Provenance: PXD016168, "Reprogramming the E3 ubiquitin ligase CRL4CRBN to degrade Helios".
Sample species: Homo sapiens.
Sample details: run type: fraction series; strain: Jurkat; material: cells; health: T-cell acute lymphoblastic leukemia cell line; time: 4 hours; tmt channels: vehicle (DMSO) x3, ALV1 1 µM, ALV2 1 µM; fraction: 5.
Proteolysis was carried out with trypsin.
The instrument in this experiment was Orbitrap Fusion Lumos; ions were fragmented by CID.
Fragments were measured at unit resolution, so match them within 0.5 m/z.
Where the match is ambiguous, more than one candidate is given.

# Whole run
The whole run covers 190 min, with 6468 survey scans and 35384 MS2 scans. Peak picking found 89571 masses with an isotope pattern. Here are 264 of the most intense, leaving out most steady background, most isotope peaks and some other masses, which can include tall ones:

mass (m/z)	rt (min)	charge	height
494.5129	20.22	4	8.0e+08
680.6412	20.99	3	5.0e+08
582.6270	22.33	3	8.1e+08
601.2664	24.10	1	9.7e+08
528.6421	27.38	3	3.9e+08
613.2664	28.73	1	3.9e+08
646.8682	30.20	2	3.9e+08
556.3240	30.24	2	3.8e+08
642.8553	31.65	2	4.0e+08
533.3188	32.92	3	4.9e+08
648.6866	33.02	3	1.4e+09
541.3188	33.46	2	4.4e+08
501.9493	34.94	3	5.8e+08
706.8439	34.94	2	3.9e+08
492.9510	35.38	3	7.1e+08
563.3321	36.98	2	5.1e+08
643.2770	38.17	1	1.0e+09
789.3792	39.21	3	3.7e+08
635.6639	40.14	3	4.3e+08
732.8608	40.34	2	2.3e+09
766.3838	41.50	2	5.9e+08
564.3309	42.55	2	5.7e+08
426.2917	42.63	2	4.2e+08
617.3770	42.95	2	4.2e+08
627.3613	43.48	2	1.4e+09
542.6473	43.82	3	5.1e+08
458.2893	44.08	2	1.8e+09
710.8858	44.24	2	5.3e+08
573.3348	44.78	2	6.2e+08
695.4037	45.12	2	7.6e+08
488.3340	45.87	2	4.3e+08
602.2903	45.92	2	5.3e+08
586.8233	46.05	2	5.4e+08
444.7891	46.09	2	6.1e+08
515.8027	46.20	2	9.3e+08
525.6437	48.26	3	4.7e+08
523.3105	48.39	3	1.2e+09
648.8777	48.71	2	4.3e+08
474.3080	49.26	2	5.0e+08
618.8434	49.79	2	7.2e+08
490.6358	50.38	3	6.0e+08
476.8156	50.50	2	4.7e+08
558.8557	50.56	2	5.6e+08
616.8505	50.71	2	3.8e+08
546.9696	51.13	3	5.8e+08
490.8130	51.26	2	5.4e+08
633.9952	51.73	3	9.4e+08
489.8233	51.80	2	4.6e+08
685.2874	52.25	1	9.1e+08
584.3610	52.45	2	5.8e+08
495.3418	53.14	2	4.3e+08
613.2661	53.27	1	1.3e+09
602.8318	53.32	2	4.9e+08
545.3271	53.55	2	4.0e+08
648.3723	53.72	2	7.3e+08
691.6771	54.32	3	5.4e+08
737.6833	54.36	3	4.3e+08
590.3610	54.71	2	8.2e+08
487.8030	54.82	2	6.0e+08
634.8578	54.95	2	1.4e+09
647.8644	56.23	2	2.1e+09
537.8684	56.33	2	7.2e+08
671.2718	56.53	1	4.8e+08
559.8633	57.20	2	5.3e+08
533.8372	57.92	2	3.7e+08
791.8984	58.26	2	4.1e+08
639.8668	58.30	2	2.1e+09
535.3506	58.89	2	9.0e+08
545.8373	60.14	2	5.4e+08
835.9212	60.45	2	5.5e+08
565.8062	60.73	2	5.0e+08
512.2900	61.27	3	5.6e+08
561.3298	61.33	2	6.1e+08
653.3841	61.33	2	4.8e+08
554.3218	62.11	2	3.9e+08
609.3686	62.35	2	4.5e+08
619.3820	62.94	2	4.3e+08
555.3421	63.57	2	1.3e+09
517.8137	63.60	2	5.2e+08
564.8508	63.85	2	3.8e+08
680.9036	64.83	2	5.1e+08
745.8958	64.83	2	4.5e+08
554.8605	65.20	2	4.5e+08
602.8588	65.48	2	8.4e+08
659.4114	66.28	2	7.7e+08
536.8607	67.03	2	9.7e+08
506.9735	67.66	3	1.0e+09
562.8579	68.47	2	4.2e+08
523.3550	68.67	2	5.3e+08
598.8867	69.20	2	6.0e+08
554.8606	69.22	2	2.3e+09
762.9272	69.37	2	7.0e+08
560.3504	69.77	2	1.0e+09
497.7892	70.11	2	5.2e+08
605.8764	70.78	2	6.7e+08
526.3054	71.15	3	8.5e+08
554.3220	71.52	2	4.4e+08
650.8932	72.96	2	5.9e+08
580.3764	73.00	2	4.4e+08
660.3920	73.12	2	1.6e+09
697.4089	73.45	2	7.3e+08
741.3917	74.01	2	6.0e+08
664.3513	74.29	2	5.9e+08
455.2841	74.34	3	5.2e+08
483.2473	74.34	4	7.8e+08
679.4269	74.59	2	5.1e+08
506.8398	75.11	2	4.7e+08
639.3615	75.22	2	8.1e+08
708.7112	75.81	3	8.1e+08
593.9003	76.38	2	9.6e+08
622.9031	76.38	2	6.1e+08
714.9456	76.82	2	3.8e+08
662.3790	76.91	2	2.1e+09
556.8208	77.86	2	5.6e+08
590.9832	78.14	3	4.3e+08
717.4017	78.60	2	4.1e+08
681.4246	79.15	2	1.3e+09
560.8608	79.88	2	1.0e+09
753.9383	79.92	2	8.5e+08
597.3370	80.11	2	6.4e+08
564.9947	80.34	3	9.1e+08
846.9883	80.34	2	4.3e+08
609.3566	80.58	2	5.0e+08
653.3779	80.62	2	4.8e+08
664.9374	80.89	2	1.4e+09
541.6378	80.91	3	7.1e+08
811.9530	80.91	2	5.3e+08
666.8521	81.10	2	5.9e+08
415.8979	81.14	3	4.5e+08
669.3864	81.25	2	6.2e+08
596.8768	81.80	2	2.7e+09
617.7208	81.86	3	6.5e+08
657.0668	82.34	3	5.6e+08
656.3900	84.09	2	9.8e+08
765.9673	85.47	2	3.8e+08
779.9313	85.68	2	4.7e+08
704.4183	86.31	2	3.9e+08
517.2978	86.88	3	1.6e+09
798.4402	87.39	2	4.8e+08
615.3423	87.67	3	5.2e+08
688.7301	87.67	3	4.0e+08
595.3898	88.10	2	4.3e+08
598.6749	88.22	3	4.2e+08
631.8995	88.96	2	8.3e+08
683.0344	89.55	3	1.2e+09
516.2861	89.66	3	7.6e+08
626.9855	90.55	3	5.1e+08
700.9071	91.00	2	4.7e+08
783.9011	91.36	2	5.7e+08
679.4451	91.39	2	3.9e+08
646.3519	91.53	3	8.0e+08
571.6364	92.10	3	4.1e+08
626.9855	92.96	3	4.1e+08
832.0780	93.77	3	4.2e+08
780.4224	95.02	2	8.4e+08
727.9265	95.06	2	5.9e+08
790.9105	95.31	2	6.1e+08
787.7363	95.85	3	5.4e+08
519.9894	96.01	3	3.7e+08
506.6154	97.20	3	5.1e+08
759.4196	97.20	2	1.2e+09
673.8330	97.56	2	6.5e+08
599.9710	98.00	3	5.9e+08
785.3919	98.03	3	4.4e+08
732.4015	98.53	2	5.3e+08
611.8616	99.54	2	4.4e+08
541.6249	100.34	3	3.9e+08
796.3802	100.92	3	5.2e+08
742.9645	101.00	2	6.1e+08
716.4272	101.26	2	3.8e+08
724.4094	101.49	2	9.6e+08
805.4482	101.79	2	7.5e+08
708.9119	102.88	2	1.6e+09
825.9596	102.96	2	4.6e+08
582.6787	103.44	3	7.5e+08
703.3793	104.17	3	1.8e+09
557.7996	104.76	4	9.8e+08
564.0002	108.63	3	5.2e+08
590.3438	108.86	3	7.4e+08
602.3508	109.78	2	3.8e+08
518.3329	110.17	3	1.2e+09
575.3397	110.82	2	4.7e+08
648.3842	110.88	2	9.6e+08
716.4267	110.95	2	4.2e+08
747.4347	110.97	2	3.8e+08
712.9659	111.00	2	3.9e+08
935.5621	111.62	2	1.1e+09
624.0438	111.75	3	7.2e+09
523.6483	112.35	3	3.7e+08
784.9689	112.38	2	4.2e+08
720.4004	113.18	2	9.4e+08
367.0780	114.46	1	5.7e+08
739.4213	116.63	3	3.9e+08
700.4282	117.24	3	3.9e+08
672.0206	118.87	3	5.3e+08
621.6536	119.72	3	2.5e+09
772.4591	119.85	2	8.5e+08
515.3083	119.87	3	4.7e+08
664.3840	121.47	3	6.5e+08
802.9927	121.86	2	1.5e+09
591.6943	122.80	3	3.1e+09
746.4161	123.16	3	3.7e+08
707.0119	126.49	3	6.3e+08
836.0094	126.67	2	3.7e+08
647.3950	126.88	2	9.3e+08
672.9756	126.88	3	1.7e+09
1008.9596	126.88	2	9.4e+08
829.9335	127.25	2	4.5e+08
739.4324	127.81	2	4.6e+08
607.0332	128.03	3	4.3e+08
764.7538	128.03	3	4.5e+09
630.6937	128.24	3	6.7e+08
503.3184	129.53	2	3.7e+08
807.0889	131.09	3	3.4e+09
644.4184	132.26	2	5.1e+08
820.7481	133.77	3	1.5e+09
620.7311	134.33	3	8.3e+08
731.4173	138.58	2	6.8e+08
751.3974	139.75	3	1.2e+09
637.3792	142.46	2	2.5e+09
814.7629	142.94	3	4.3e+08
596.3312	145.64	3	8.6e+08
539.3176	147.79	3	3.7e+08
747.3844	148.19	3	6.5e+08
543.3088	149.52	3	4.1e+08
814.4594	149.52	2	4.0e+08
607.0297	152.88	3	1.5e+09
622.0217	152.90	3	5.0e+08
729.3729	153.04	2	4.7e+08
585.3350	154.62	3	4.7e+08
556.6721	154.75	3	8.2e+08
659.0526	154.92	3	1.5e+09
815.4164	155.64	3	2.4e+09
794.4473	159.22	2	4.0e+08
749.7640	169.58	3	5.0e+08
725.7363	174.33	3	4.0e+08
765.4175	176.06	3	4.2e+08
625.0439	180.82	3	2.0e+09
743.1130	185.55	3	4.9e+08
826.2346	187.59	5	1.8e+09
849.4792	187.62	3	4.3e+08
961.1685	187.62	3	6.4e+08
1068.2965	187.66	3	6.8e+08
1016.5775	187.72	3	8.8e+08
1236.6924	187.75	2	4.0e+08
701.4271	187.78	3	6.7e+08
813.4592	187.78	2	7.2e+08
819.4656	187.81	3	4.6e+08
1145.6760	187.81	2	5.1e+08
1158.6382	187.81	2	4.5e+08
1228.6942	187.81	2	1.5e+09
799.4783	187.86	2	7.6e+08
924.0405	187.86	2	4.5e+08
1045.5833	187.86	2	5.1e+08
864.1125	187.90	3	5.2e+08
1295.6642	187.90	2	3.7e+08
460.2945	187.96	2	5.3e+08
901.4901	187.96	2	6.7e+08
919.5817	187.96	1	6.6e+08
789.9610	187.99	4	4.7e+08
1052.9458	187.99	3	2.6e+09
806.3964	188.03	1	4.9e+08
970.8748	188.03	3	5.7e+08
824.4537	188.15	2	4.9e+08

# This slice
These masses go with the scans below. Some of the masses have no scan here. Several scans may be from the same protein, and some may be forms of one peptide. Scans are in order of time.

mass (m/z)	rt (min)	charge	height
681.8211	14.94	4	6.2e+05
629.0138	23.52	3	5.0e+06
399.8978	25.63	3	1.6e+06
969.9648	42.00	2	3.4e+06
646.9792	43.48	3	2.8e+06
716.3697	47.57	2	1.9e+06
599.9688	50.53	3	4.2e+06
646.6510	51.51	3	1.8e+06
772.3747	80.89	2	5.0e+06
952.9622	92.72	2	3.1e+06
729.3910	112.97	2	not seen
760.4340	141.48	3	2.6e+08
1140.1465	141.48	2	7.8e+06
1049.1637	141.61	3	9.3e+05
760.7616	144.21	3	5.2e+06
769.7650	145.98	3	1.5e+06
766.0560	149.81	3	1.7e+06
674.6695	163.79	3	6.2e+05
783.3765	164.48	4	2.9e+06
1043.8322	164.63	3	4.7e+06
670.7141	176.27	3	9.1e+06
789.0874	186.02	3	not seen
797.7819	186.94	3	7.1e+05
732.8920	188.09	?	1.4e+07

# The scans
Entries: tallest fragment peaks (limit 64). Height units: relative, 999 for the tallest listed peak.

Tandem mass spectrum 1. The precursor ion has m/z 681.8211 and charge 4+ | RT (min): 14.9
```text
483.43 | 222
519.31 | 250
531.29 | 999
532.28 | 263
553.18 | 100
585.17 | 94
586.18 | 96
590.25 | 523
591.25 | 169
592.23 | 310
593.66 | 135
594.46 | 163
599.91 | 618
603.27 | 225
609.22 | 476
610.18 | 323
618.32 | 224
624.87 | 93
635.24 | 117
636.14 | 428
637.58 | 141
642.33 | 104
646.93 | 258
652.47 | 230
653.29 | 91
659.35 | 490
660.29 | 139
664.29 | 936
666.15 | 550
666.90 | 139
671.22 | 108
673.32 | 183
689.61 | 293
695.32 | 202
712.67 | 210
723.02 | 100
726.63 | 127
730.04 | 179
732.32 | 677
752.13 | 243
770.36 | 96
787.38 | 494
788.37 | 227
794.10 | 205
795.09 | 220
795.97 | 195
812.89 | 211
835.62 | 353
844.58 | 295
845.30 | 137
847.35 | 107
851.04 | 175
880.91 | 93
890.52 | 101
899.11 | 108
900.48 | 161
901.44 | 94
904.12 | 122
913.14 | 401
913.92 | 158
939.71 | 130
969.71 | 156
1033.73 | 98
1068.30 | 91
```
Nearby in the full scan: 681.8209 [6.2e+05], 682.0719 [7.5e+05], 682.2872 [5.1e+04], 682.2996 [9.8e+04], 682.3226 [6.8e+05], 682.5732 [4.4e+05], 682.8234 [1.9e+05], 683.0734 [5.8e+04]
Candidate peptides:
* (tmt)-C(cam)EAPC(cam)C(cam)QSHVQTHLQQPSTAR (99%)
From: E3 ubiquitin-protein ligase TRIM8 (TRIM8, Q9BZR9)
Ion assignments:
531.29 y5
659.35 y6
787.38 y7
900.48 y8
752.13 y13²⁺
939.71 y16²⁺
590.25 b3
847.35 b5
730.04 b10²⁺
794.10 b11²⁺
844.58 b12²⁺
913.14 b13²⁺
609.22 b13³⁺
969.71 b14²⁺
1033.73 b15²⁺
732.32 b16³⁺
642.33 y6-NH3
770.36 y7-NH3
519.31 b2 or y9²⁺
532.28 y5+i
591.25 b3+i
660.29 y6+i
788.37 y7+i
901.44 y8+i

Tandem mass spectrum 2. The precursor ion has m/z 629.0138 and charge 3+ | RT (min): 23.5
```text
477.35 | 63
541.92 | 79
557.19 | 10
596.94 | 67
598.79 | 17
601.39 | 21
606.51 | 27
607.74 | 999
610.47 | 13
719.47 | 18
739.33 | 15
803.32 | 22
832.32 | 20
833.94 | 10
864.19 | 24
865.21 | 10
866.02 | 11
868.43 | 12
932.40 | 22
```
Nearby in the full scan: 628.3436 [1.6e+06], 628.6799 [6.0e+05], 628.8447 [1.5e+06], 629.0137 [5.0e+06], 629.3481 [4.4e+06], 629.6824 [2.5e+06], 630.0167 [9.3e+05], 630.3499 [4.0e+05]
Candidate peptides:
* (tmt)-AM(ox)PEEEPVRGPAK(tmt) (90%)
From: Probable ATP-dependent RNA helicase DDX27 (DDX27, Q96GQ7)
Ion assignments:
601.39 y4
477.35 y7²⁺
541.92 y8²⁺
606.51 y9²⁺
803.32 b5
932.40 b6

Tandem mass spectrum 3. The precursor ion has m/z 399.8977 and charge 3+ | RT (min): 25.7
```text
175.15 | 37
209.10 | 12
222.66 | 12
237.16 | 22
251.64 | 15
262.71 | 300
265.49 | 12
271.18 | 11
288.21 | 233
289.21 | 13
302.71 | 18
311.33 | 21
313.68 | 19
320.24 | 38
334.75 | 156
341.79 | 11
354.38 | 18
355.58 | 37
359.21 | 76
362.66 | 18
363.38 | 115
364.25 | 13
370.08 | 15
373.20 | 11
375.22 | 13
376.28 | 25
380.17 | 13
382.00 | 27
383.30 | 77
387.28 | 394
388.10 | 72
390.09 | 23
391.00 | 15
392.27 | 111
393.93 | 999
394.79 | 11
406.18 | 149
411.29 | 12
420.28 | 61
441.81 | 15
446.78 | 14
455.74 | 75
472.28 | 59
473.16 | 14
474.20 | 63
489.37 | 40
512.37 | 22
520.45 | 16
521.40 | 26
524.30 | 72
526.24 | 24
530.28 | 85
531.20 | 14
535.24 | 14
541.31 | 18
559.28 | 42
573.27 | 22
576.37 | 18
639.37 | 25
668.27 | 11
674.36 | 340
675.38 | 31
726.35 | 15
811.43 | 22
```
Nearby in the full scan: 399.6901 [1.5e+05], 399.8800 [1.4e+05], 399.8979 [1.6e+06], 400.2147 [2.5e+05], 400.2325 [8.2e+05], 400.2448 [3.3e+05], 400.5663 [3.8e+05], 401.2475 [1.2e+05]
Candidate peptides:
* (tmt)-EISDHVLR (99%)
From: DNA replication licensing factor MCM3 (MCM3, P25205)
Ion assignments:
175.15 y1
288.21 y2
387.28 y3
524.30 y4
262.71 y4²⁺
639.37 y5
320.24 y5²⁺
420.28 y7²⁺
359.21 b1
472.28 b2
559.28 b3
674.36 b4
811.43 b5
406.18 b5²⁺
455.74 b6²⁺
512.37 b7²⁺
393.93 parent-H2O³⁺
388.10 y3+i
473.16 b2+i
675.38 b4+i

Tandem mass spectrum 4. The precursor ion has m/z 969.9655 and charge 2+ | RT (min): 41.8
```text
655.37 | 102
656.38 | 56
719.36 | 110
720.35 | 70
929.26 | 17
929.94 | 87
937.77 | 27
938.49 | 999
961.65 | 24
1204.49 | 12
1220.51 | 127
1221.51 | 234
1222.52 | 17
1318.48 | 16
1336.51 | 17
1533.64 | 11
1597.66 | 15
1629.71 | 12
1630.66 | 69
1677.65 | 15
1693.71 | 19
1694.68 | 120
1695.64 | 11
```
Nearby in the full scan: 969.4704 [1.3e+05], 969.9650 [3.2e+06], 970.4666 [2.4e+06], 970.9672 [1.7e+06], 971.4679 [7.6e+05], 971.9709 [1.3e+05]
Candidate peptides:
* (tmt)-INM(ox)N(deam)GINNSSGMVDAR (55%)
From: Ubiquitin-conjugating enzyme E2 variant 2 (UBE2V2, Q15819), if the peptide is right
Ion assignments:
1220.51 y12
719.36 b4
1204.49 b9
1693.71 b14

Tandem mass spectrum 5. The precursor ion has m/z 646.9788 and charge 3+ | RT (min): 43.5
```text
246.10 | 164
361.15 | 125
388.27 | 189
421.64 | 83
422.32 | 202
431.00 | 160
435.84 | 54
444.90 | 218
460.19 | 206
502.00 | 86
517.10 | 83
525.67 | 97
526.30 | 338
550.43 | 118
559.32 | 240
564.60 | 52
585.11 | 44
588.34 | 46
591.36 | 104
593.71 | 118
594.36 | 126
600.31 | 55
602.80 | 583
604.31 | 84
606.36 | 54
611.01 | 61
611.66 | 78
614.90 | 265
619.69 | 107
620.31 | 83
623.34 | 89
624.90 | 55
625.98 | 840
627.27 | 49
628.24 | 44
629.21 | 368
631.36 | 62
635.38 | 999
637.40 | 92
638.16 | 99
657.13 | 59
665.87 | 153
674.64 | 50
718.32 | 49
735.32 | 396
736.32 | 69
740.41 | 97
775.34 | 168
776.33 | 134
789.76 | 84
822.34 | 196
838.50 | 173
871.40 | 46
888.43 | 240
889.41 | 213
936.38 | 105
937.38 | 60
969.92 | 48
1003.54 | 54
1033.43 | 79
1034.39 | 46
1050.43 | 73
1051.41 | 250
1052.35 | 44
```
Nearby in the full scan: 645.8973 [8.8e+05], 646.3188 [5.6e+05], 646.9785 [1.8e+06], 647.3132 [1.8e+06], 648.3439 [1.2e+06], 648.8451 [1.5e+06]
Candidate peptides:
* (tmt)-INM(ox)NGIN(deam)NSSGMVDAR (20%)
* (tmt)-INM(ox)N(deam)GINNSSGMVDAR (15%)
Too few site-determining ions to place the modification firmly.
From: Ubiquitin-conjugating enzyme E2 variant 2 (UBE2V2, Q15819), if the peptide is right
Ion assignments under the best match:
246.10 y2
361.15 y3
460.19 y4
591.36 y5
735.32 y7
822.34 y8
936.38 y9
1051.41 y10
526.30 y10²⁺
604.31 b3
775.34 b5
888.43 b6
1003.54 b7
559.32 b8²⁺
602.80 b9²⁺
740.41 b12²⁺
1033.43 y10-H2O
871.40 b6-NH3
550.43 b8-H2O²⁺
593.71 b9-H2O²⁺
637.40 b10-H2O²⁺
665.87 b11-H2O²⁺
838.50 b14-H2O²⁺
789.76 b13²⁺ or y15-H2O²⁺
736.32 y7+i
937.38 y9+i
1052.35 y10+i

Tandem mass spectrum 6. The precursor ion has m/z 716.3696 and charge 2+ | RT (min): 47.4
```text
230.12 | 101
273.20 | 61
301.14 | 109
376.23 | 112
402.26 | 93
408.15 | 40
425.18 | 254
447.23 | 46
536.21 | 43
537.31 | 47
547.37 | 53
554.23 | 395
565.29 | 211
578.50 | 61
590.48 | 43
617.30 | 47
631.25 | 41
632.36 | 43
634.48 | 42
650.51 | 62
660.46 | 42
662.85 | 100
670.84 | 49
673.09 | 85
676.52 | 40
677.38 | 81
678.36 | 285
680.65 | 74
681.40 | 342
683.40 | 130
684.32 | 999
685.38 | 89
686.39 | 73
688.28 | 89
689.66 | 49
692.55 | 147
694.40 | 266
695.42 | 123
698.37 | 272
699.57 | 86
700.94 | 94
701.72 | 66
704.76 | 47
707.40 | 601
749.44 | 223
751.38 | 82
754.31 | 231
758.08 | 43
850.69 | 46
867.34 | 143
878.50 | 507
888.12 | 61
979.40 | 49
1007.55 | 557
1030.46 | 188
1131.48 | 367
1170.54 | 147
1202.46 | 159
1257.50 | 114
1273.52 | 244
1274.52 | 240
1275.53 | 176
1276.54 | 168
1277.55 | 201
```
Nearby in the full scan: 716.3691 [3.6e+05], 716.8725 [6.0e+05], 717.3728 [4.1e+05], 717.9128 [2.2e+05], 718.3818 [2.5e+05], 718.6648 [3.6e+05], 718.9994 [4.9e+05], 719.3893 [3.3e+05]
Candidate peptides:
* (tmt)-ATYIAEEYSR (99%)
From: DNA replication licensing factor MCM3 (MCM3, P25205)
Ion assignments:
425.18 y3
554.23 y4
683.40 y5
754.31 y6
867.34 y7
1030.46 y8
1131.48 y9
301.14 b1
402.26 b2
565.29 b3
678.36 b4
749.44 b5
878.50 b6
1007.55 b7
1170.54 b8
1257.50 b9
408.15 y3-NH3
536.21 y4-H2O
547.37 b3-H2O
660.46 b4-H2O
273.20 a1
537.31 a3
650.51 a4
707.40 parent-H2O²⁺

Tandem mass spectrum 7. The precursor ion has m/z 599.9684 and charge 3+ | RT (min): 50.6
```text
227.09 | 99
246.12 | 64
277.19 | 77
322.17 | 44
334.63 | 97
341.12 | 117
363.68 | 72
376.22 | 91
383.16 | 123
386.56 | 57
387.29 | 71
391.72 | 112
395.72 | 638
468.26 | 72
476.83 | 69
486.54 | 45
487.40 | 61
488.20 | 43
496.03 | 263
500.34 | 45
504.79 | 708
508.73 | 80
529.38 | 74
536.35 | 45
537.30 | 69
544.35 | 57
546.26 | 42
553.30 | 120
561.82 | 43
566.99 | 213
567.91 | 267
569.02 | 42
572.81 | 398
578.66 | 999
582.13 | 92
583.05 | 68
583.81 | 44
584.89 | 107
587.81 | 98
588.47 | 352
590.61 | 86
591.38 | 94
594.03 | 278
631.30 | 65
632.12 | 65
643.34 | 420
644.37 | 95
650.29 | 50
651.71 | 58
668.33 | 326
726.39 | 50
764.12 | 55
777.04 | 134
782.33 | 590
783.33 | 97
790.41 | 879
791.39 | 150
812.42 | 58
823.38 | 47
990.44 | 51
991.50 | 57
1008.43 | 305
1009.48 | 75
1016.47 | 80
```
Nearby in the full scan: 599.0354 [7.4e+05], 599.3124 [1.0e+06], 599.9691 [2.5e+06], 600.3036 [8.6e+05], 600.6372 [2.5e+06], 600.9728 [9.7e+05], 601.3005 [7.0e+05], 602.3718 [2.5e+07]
Candidate peptides:
* (tmt)-LWNM(ox)PENN(deam)GLHAR (98%)
From: Lariat debranching enzyme (DBR1, Q9UK59)
Ion assignments:
246.12 y2
383.16 y3
553.30 y5
277.19 y5²⁺
668.33 y6
334.63 y6²⁺
782.33 y7
391.72 y7²⁺
1008.43 y9
504.79 y9²⁺
578.66 y10²⁺
529.38 b2
643.34 b3
790.41 b4
395.72 b4²⁺
1016.47 b6
508.73 b6²⁺
777.04 b11²⁺
812.42 b12²⁺
536.35 y5-NH3
990.44 y9-H2O
594.03 parent-H2O³⁺
644.37 b3+i
783.33 y7+i
791.39 b4+i
1009.48 y9+i

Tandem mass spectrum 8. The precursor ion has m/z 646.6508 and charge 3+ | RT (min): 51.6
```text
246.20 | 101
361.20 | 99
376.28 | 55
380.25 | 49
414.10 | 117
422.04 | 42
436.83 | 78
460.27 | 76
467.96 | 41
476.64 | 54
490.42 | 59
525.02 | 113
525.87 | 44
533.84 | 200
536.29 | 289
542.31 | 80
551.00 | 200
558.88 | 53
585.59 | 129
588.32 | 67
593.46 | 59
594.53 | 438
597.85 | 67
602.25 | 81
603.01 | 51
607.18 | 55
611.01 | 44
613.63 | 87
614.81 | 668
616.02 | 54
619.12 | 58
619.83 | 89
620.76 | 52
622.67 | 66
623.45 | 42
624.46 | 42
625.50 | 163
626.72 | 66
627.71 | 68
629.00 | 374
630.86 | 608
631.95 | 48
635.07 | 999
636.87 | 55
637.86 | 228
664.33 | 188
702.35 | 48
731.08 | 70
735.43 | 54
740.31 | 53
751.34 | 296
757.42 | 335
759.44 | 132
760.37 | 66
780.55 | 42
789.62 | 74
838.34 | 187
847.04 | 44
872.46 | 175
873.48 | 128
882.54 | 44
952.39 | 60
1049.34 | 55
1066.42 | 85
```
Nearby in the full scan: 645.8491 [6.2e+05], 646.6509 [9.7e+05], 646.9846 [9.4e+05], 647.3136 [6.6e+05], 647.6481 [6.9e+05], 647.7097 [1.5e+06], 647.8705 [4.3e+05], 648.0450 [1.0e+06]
Candidate peptides:
* (tmt)-INMNGINNSSGM(ox)VDAR (99%)
From: Ubiquitin-conjugating enzyme E2 variant 2 (UBE2V2, Q15819)
Ion assignments:
246.20 y2
361.20 y3
460.27 y4
664.33 y6
751.34 y7
376.28 y7²⁺
838.34 y8
952.39 y9
476.64 y9²⁺
1066.42 y10
533.84 y10²⁺
588.32 b3
702.35 b4
759.44 b5
872.46 b6
551.00 b8²⁺
594.53 b9²⁺
637.86 b10²⁺
847.04 b14²⁺
882.54 b15²⁺
585.59 b9-H2O²⁺
629.00 b10-H2O²⁺
760.37 b5+i

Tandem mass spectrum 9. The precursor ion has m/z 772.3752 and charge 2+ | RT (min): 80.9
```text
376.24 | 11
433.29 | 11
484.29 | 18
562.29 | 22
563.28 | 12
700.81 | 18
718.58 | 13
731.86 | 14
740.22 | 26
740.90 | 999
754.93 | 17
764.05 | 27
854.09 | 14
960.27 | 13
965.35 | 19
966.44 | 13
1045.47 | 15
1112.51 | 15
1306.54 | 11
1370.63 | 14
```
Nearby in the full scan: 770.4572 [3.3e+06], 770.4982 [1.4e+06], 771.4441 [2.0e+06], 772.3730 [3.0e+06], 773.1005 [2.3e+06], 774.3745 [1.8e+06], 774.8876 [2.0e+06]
Candidate peptides:
* (tmt)-DM(ox)STWVFGAER (60%)
From: Periodic tryptophan protein 2 homolog (PWP2, Q15269), if the peptide is right
Ion assignments:
1112.51 b7
764.05 parent-NH3²⁺

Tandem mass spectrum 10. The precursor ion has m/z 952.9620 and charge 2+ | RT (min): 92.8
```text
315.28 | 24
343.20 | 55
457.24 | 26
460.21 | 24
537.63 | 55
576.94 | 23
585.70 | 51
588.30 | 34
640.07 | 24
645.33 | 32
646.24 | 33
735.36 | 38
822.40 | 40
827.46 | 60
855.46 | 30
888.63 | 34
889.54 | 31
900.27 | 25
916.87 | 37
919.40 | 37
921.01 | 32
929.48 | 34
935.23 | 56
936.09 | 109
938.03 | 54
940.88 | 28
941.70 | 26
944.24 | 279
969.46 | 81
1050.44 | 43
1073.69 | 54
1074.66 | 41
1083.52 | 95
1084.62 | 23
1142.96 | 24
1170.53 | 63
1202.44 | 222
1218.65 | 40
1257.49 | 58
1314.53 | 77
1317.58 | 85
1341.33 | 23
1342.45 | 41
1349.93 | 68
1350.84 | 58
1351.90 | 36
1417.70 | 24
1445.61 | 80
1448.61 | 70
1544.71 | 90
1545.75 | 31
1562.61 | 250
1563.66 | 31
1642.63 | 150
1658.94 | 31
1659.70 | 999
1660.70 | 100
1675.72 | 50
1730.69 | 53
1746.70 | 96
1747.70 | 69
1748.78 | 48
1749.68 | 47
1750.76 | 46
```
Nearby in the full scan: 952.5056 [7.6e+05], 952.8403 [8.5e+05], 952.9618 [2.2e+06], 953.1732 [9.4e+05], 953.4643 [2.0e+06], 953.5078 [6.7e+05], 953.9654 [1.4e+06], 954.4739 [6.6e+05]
Candidate peptides:
* (tmt)-INMN(-nh3)GINNSSGMVDAR (70%)
From: Ubiquitin-conjugating enzyme E2 variant 2 (UBE2V2, Q15819), if the peptide is right
Ion assignments:
460.21 y4
735.36 y7
822.40 y8
1050.44 y10
1317.58 y13
1448.61 y14
1562.61 y15
343.20 b1
457.24 b2
588.30 b3
855.46 b6
969.46 b7
1083.52 b8
1170.53 b9
1257.49 b10
1314.53 b11
1445.61 b12
1544.71 b13
1659.70 b14
1730.69 b15
919.40 y9-NH3
1202.44 y12-H2O
1642.63 b14-NH3
315.28 a1
827.46 a6
1417.70 a12
944.24 parent-H2O²⁺
1084.62 b8+i
1545.75 b13+i
1563.66 y15+i
1660.70 b14+i

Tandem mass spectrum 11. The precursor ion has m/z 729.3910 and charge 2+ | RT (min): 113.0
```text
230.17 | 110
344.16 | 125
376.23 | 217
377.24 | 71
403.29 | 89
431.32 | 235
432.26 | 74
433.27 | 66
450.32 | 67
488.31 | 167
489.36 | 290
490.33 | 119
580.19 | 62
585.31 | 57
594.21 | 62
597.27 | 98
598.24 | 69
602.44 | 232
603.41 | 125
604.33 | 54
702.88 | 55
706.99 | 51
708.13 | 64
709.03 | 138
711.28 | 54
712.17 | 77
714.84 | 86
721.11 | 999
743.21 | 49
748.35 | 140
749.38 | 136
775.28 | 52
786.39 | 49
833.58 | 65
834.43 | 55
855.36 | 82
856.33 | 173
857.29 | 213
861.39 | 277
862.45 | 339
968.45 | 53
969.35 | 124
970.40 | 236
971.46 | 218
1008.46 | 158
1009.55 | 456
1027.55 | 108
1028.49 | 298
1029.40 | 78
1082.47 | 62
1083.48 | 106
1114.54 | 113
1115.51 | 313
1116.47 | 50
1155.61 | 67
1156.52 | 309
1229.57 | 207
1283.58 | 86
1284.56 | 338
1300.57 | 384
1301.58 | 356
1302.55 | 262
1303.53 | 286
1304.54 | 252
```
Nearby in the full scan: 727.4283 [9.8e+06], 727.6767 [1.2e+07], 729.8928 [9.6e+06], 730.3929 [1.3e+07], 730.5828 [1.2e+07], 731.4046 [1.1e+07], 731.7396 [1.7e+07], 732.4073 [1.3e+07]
Candidate peptides:
* (tmt)-NSGPYLFFQR (99%)
From: PAX3- and PAX7-binding protein 1 (PAXBP1, Q9Y5B6)
Ion assignments:
450.32 y3
597.27 y4
970.40 y7
1027.55 y8
1114.54 y9
344.16 b1
431.32 b2
488.31 b3
585.31 b4
748.35 b5
861.39 b6
1008.46 b7
1155.61 b8
1283.58 b9
580.19 y4-NH3
855.36 y6-H2O
856.33 y6-NH3
403.29 a2

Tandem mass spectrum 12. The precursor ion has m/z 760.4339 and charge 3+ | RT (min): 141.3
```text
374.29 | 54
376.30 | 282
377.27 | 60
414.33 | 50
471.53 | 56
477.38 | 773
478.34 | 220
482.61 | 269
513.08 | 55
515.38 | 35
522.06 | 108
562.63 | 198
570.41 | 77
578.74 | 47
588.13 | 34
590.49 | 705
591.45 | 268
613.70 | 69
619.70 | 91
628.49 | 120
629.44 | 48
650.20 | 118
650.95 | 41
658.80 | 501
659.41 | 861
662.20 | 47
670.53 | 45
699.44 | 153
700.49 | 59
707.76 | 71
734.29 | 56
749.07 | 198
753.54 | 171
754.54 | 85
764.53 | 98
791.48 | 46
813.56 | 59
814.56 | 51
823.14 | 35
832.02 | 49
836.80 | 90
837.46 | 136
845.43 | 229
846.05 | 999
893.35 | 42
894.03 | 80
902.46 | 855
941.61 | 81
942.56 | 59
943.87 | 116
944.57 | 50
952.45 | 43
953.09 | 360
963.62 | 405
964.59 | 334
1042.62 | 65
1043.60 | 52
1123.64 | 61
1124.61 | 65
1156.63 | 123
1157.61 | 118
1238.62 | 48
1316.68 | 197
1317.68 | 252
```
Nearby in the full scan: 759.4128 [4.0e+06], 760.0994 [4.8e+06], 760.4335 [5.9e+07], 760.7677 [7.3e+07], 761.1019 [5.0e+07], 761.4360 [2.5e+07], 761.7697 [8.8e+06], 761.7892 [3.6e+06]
Candidate peptides:
* (tmt)-AITIANQTNC(cam)PLYITK(tmt) (99%)
From: Dihydropyrimidinase-related protein 2 (DPYSL2, Q16555)
Ion assignments:
376.30 y1
477.38 y2
590.49 y3
753.54 y4
963.62 y6
482.61 y6²⁺
1123.64 y7
562.63 y7²⁺
619.70 y8²⁺
414.33 b2
515.38 b3
628.49 b4
699.44 b5
813.56 b6
941.61 b7
1042.62 b8
522.06 b8²⁺
1156.63 b9
1316.68 b10
658.80 b10²⁺
845.43 b13²⁺
902.46 b14²⁺
952.45 b15²⁺
478.34 y2+i
591.45 y3+i
629.44 b4+i
700.49 b5+i
754.54 y4+i
942.56 b7+i
1043.60 b8+i

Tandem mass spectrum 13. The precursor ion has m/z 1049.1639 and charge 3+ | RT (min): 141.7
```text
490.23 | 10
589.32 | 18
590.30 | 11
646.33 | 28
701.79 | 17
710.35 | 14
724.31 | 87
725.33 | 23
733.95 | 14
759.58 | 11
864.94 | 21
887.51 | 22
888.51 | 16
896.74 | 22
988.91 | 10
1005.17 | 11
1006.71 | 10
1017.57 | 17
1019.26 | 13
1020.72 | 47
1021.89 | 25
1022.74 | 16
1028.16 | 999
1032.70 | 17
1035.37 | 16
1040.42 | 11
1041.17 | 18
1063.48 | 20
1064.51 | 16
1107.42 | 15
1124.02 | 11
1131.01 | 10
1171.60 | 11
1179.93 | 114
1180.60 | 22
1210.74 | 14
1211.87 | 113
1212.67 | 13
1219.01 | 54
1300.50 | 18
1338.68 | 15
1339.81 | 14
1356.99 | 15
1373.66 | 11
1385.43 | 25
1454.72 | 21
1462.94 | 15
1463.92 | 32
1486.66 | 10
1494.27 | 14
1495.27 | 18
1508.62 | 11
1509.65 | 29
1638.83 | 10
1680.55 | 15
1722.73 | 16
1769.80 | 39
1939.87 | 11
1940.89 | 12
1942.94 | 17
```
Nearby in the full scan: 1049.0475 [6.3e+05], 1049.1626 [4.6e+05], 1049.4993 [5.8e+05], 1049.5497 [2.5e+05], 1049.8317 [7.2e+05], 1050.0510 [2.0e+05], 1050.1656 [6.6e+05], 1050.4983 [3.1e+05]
Candidate peptides:
* (tmt)-M(ox)GLYPGLEGFRPVEQC(cam)NLDYC(cam)PER (90%)
From: Alpha-ketoglutarate-dependent dioxygenase alkB homolog 4 (ALKBH4, Q9NXW9)
Ion assignments:
724.31 y5
1020.72 y16²⁺
1219.01 y20²⁺
1385.43 y23²⁺
896.74 b14²⁺
1211.87 b19²⁺
887.51 b14-H2O²⁺
725.33 y5+i

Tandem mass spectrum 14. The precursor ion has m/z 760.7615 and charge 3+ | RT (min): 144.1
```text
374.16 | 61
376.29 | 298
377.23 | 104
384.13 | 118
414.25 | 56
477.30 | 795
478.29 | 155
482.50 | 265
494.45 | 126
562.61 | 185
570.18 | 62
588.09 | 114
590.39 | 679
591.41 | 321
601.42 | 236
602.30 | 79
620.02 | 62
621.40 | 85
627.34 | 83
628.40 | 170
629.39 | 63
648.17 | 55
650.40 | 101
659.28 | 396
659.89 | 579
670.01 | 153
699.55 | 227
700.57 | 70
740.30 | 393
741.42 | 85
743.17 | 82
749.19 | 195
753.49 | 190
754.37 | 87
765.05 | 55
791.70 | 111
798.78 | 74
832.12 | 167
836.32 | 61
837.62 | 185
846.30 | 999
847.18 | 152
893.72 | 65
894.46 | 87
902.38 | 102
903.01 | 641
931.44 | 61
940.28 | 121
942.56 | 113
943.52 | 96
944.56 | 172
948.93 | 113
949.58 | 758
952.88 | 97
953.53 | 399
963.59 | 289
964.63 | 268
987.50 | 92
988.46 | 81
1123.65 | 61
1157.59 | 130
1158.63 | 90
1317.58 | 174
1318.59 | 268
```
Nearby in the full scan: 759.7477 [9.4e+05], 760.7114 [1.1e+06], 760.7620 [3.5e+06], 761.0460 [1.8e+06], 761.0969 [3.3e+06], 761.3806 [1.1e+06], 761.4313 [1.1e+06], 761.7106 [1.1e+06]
Relative to scan 12, this peptide measures about 0.98 Da heavier. Recurring here: that scan's b15²⁺, y1, y2, y3, y4, y6, y6²⁺ and y7.
Candidate peptides:
* (tmt)-AITIAN(deam)QTNC(cam)PLYITK(tmt) (55%)
* (tmt)-AITIANQ(deam)TNC(cam)PLYITK(tmt) (25%)
* (tmt)-AITIANQTN(deam)C(cam)PLYITK(tmt) (20%)
Too few site-determining ions to place the modification firmly.
From: Dihydropyrimidinase-related protein 2 (DPYSL2, Q16555)
Ion assignments under the best match:
376.29 y1
477.30 y2
590.39 y3
753.49 y4
963.59 y6
482.50 y6²⁺
1123.65 y7
670.01 y9²⁺
791.70 y11²⁺
414.25 b2
628.40 b4
942.56 b7
1157.59 b9
1317.58 b10
659.28 b10²⁺
846.30 b13²⁺
902.38 b14²⁺
952.88 b15²⁺
570.18 b9-H2O²⁺
650.40 b10-H2O²⁺
377.23 y1+i
478.29 y2+i
591.41 y3+i
629.39 b4+i
754.37 y4+i
1158.63 b9+i

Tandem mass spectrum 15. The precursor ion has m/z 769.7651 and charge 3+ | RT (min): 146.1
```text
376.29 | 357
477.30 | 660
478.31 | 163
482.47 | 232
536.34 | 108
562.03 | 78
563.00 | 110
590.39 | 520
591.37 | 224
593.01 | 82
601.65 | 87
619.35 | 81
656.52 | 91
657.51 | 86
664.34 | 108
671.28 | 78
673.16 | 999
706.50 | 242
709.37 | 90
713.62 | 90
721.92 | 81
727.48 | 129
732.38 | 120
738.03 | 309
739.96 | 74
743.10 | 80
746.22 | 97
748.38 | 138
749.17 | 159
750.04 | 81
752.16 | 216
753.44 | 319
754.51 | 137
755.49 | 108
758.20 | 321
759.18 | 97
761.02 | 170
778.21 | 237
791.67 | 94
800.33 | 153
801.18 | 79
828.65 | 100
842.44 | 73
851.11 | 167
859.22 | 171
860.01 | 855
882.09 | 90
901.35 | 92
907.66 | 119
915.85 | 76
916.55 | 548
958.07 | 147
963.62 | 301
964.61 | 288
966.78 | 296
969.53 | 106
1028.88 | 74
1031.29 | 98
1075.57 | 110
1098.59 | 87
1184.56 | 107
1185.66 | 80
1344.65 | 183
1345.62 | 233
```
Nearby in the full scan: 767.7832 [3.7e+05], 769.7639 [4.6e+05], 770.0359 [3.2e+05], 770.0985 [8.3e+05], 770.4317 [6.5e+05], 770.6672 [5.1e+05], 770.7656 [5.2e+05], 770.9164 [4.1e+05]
Against scan 12, this peptide measures about 27.99 Da heavier. The peaks in common include that scan's y1, y2, y3, y4, y6, y6²⁺ and y8²⁺. Shifted by that mass: scan 12's b4 to 656.52, b5 to 727.48, b7 to 969.53, b9 to 1184.56, b10 to 1344.65.
Candidate peptides:
* (tmt)-AIT(fo)IANQTNC(cam)PLYITK(tmt) (85%)
From: Dihydropyrimidinase-related protein 2 (DPYSL2, Q16555)
Ion assignments:
376.29 y1
477.30 y2
590.39 y3
753.44 y4
963.62 y6
482.47 y6²⁺
619.35 y8²⁺
656.52 b4
727.48 b5
969.53 b7
1184.56 b9
593.01 b9²⁺
1344.65 b10
673.16 b10²⁺
778.21 b12²⁺
915.85 b14²⁺
966.78 b15²⁺
709.37 b5-H2O
478.31 y2+i
591.37 y3+i
754.51 y4+i
1185.66 b9+i

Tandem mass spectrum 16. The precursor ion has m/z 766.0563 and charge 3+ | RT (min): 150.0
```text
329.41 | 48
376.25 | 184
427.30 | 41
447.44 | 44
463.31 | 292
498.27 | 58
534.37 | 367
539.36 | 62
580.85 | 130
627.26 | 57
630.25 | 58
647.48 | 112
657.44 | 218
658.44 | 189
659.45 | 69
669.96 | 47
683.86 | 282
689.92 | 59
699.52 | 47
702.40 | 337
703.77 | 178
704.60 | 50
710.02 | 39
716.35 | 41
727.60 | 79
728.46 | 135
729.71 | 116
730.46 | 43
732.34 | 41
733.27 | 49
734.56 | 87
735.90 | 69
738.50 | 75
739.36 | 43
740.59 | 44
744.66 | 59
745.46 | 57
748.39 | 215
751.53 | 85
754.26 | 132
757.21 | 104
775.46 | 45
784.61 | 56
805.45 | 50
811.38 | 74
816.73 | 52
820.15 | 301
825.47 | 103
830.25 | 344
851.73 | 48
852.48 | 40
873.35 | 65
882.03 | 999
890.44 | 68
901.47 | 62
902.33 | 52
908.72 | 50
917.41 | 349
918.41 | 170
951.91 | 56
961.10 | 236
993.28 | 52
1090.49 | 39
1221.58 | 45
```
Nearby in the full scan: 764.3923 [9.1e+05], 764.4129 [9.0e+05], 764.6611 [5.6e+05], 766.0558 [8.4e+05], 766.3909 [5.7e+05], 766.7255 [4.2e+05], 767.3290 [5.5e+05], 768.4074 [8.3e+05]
Candidate peptides:
* (tmt)-C(cam)NMLGLGDMNADQLASK(tmt) (99%)
From: ATPase GET3 (GET3, O43681)
Ion assignments:
376.25 y1
463.31 y2
534.37 y3
647.48 y4
775.46 y5
689.92 y11²⁺
748.39 b4
805.45 b5
1090.49 b8
1221.58 b9
703.77 b11²⁺
825.47 b13²⁺
882.03 b14²⁺
917.41 b15²⁺
961.10 b16²⁺
730.46 b4-H2O
901.47 b6-NH3
951.91 b16-H2O²⁺

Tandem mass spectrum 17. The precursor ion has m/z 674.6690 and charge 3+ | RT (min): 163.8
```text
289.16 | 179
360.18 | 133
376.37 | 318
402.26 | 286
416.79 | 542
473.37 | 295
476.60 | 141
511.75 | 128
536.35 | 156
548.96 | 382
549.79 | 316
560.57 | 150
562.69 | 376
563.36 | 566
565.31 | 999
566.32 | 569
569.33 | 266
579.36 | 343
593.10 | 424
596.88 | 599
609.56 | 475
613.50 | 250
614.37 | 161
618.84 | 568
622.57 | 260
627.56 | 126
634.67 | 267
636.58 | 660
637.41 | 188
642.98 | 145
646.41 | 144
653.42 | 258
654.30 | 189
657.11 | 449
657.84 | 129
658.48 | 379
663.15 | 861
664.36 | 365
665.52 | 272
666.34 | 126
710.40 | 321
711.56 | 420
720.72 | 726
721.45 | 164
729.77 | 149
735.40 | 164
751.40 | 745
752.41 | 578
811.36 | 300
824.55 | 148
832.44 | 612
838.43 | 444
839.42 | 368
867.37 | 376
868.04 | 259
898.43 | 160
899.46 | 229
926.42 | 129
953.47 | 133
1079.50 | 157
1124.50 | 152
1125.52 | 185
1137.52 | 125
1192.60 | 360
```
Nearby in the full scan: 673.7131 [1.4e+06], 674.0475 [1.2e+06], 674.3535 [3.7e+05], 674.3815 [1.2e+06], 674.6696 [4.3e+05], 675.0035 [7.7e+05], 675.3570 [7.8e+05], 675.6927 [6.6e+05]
Candidate peptides:
* (tmt)-EFGFQNN(deam)GFSVYINR (65%)
* (tmt)-EFGFQN(deam)NGFSVYINR (20%)
* (tmt)-EFGFQ(deam)NNGFSVYINR (5%)
Too few site-determining ions to place the modification firmly.
From: Nuclear protein localization protein 4 homolog (NPLOC4, Q8TAT6)
Ion assignments under the best match:
289.16 y2
402.26 y3
565.31 y4
664.36 y5
751.40 y6
376.37 y6²⁺
898.43 y7
593.10 y10²⁺
657.11 y11²⁺
832.44 y14²⁺
710.40 b4
838.43 b5
1124.50 b8
562.69 b8²⁺
636.58 b9²⁺
811.36 b12²⁺
867.37 b13²⁺
646.41 y5-H2O
721.45 y12-H2O²⁺

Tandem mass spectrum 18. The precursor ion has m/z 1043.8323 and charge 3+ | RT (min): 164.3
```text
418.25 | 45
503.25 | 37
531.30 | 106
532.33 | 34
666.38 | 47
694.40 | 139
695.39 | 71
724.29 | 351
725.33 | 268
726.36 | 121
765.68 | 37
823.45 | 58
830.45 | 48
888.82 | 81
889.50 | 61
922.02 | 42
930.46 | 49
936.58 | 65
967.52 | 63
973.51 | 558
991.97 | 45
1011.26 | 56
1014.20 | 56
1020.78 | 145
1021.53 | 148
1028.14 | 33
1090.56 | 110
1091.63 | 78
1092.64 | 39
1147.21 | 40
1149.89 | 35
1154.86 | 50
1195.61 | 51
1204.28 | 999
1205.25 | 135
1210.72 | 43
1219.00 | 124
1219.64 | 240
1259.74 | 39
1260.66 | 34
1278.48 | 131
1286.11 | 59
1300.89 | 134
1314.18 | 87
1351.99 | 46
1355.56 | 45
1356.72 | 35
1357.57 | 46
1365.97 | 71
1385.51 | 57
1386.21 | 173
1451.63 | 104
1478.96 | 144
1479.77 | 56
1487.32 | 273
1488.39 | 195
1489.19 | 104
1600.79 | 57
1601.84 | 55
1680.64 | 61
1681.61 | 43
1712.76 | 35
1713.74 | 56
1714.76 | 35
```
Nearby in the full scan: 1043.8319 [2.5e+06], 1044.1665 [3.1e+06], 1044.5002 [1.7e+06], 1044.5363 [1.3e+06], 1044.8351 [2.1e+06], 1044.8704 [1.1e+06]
Relative to scan 13, the neutral mass is about 15.99 Da lighter. The peaks in common include scan 13's y5, y16²⁺ and y20²⁺. Shifted by that mass, divided by the ion's charge: that scan's b14²⁺ to 888.82.
Candidate peptides:
* (tmt)-MGLYPGLEGFRPVEQC(cam)NLDYC(cam)PER (90%)
From: Alpha-ketoglutarate-dependent dioxygenase alkB homolog 4 (ALKBH4, Q9NXW9)
Ion assignments:
724.29 y5
991.97 y15²⁺
1020.78 y16²⁺
1219.00 y20²⁺
418.25 b2
531.30 b3
694.40 b4
1090.56 b8
888.82 b14²⁺
830.45 b6-H2O
503.25 a3
666.38 a4
532.33 b3+i
695.39 b4+i
1091.63 b8+i

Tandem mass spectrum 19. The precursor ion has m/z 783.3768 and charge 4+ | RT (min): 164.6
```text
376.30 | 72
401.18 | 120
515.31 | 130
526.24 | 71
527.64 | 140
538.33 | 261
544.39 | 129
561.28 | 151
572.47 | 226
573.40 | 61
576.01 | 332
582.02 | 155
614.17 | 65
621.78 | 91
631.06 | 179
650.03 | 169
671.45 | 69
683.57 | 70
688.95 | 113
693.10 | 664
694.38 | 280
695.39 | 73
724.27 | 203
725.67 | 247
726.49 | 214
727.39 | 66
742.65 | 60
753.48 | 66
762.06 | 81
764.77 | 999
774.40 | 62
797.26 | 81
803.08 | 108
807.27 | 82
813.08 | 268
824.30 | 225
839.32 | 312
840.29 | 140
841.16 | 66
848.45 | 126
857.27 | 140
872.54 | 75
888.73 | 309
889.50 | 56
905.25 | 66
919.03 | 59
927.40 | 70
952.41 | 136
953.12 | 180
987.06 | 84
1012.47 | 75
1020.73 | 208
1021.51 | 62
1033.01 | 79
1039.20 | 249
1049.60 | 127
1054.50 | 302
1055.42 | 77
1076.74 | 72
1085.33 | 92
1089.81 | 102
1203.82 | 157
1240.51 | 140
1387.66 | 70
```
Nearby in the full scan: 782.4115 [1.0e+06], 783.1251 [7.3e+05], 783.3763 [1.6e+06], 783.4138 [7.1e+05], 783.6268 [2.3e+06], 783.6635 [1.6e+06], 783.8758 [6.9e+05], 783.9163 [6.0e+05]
Candidate peptides:
* (tmt)-MGLYPGLEGFRPVEQC(cam)NLDYC(cam)PER isolated at M+1 (95%)
From: Alpha-ketoglutarate-dependent dioxygenase alkB homolog 4 (ALKBH4, Q9NXW9)
Ion assignments:
401.18 y3
561.28 y4
724.27 y5
839.32 y6
952.41 y7
1020.73 y16²⁺
1085.33 y17²⁺
813.08 y20³⁺
694.38 b4
848.45 b6
824.30 b13²⁺
888.73 b14²⁺
1089.81 b17²⁺
1203.82 b19²⁺
695.39 b4+i

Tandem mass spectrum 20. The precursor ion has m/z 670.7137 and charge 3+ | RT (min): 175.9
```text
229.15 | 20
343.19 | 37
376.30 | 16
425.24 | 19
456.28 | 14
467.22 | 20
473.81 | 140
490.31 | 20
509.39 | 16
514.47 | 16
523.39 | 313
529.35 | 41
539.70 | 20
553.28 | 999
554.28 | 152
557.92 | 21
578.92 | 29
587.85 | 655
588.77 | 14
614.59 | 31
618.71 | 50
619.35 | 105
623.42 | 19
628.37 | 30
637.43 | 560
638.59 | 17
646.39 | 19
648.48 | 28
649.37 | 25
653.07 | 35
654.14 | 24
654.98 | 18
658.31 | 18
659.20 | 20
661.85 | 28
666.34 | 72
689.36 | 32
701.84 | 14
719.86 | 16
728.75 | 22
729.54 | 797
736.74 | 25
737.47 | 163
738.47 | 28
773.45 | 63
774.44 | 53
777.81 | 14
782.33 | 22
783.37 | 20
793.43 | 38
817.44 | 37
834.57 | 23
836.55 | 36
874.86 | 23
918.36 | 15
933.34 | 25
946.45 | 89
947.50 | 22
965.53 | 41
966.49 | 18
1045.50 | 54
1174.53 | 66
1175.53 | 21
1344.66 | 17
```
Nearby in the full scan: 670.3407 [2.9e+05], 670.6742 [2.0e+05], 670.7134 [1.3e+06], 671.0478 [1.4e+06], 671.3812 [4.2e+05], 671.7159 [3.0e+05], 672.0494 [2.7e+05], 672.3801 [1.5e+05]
Candidate peptides:
* (tmt)-SVLC(cam)QEVEVAIPLPAR (99%)
From: Alpha-ketoglutarate-dependent dioxygenase alkB homolog 4 (ALKBH4, Q9NXW9)
Ion assignments:
343.19 y3
456.28 y4
553.28 y5
666.34 y6
737.47 y7
836.55 y8
965.53 y9
661.85 y12²⁺
529.35 b3
689.36 b4
817.44 b5
946.45 b6
473.81 b6²⁺
1045.50 b7
523.39 b7²⁺
1174.53 b8
587.85 b8²⁺
637.43 b9²⁺
1344.66 b10
729.54 b11²⁺
834.57 b13²⁺
648.48 y6-H2O
578.92 b8-H2O²⁺
628.37 b9-H2O²⁺
554.28 y5+i
738.47 y7+i
966.49 y9+i
1175.53 b8+i

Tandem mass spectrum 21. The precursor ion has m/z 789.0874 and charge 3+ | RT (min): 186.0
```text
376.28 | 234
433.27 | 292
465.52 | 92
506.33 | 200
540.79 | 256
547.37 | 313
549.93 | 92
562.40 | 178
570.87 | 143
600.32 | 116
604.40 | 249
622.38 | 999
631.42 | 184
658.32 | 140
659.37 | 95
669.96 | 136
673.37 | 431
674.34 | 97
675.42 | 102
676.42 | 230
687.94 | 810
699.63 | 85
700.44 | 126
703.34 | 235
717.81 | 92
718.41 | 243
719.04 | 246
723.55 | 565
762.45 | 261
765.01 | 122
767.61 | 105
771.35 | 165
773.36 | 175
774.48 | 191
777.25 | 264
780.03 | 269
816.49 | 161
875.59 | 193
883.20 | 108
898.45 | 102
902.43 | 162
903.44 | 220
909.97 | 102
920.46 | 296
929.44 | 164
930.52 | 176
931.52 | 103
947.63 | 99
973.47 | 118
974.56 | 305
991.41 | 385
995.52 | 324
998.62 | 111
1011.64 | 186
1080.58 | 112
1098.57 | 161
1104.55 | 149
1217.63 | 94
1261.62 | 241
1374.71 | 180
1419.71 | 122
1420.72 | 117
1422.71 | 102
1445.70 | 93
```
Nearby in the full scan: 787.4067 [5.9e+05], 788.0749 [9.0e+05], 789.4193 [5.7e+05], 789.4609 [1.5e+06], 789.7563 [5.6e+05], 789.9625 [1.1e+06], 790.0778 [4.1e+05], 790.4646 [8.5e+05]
Candidate peptides:
* (tmt)-GLSWPQLSYIAEDENGK(tmt) (99%)
From: N-alpha-acetyltransferase 10 (NAA10, P41227)
Ion assignments:
376.28 y1
433.27 y2
547.37 y3
676.42 y4
920.46 y6
991.41 y7
1104.55 y8
673.37 b4
898.45 b6
1011.64 b7
1098.57 b8
549.93 b8²⁺
1261.62 b9
631.42 b9²⁺
1374.71 b10
687.94 b10²⁺
723.55 b11²⁺
909.97 b14²⁺
995.52 b16²⁺
658.32 y4-H2O
773.36 y5-H2O
902.43 y6-H2O
903.44 y6-NH3
973.47 y7-H2O
1080.58 b8-H2O
540.79 b8-H2O²⁺
622.38 b9-H2O²⁺
674.34 b4+i

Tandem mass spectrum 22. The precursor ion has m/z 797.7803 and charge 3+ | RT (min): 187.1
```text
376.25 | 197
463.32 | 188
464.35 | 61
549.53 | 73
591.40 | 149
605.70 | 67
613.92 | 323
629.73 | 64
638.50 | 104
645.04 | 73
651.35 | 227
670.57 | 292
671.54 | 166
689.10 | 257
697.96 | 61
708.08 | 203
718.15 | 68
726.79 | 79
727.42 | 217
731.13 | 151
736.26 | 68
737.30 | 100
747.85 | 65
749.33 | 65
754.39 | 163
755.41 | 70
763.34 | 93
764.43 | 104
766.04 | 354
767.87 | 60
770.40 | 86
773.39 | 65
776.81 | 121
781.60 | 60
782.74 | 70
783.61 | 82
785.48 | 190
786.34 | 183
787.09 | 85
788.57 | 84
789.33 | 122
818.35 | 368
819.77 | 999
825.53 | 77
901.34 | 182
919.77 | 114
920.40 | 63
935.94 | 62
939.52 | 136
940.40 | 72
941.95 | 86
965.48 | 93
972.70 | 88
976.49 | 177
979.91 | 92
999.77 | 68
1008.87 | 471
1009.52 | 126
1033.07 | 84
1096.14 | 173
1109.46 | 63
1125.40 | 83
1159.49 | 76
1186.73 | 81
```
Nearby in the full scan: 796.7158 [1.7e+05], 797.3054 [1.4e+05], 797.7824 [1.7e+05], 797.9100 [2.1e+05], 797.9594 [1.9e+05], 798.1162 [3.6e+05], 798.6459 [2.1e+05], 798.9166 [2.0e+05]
Candidate peptides:
* (tmt)-QQLQQELELLNAYQSK(tmt) (90%)
From: Isoform 2 of Serine/threonine-protein kinase TAO2 (TAOK2, Q9UL54-2)
Ion assignments:
376.25 y1
463.32 y2
591.40 y3
754.39 y4
825.53 y5
939.52 y6
727.42 b4
613.92 b8²⁺
670.57 b9²⁺
819.77 b12²⁺
965.48 b14²⁺
1008.87 b15²⁺
464.35 y2+i
755.41 y4+i
940.40 y6+i

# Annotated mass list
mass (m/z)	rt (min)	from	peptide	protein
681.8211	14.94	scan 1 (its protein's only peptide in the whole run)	(tmt)-C(cam)EAPC(cam)C(cam)QSHVQTHLQQPSTAR	TRIM8 (rests on one peptide)
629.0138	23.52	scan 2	(tmt)-AM(ox)PEEEPVRGPAK(tmt)	DDX27
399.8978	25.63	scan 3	(tmt)-EISDHVLR	MCM3
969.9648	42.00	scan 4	(tmt)-INM(ox)N(deam)GINNSSGMVDAR (uncertain)	UBE2V2, if the peptide is right
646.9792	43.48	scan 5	(tmt)-INM(ox)NGIN(deam)NSSGMVDAR (only a guess)	UBE2V2, if the peptide is right
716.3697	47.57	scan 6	(tmt)-ATYIAEEYSR	MCM3
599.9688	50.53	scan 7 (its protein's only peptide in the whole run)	(tmt)-LWNM(ox)PENN(deam)GLHAR	DBR1 (rests on one peptide)
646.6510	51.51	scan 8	(tmt)-INMNGINNSSGM(ox)VDAR	UBE2V2
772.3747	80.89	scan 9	(tmt)-DM(ox)STWVFGAER (uncertain)	PWP2, if the peptide is right
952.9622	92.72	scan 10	(tmt)-INMN(-nh3)GINNSSGMVDAR (uncertain)	UBE2V2, if the peptide is right
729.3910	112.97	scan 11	(tmt)-NSGPYLFFQR	PAXBP1
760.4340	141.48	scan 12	(tmt)-AITIANQTNC(cam)PLYITK(tmt)	DPYSL2
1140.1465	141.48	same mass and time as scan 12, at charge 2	(tmt)-AITIANQTNC(cam)PLYITK(tmt)	DPYSL2
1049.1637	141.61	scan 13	(tmt)-M(ox)GLYPGLEGFRPVEQC(cam)NLDYC(cam)PER	ALKBH4
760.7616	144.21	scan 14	(tmt)-AITIAN(deam)QTNC(cam)PLYITK(tmt) (site uncertain)	DPYSL2
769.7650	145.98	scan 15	(tmt)-AIT(fo)IANQTNC(cam)PLYITK(tmt)	DPYSL2
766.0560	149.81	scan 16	(tmt)-C(cam)NMLGLGDMNADQLASK(tmt)	GET3
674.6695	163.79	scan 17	(tmt)-EFGFQNN(deam)GFSVYINR (site uncertain)	NPLOC4
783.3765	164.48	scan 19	(tmt)-MGLYPGLEGFRPVEQC(cam)NLDYC(cam)PER isolated at M+1	ALKBH4
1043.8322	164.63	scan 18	(tmt)-MGLYPGLEGFRPVEQC(cam)NLDYC(cam)PER	ALKBH4
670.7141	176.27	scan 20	(tmt)-SVLC(cam)QEVEVAIPLPAR	ALKBH4
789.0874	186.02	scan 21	(tmt)-GLSWPQLSYIAEDENGK(tmt)	NAA10
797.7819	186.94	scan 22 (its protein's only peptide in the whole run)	(tmt)-QQLQQELELLNAYQSK(tmt)	TAOK2 (rests on one peptide)
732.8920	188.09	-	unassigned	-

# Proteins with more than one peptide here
- Scans 3 and 6: 2 peptides of DNA replication licensing factor MCM3 (MCM3, P25205). These scans cover residues 496-503 and 587-596 of its 808 residues.
- Scans 13, 18, 19 and 20: 2 peptides of Alpha-ketoglutarate-dependent dioxygenase alkB homolog 4 (ALKBH4, Q9NXW9). These scans cover residues 139-162 and 224-239 of its 302 residues.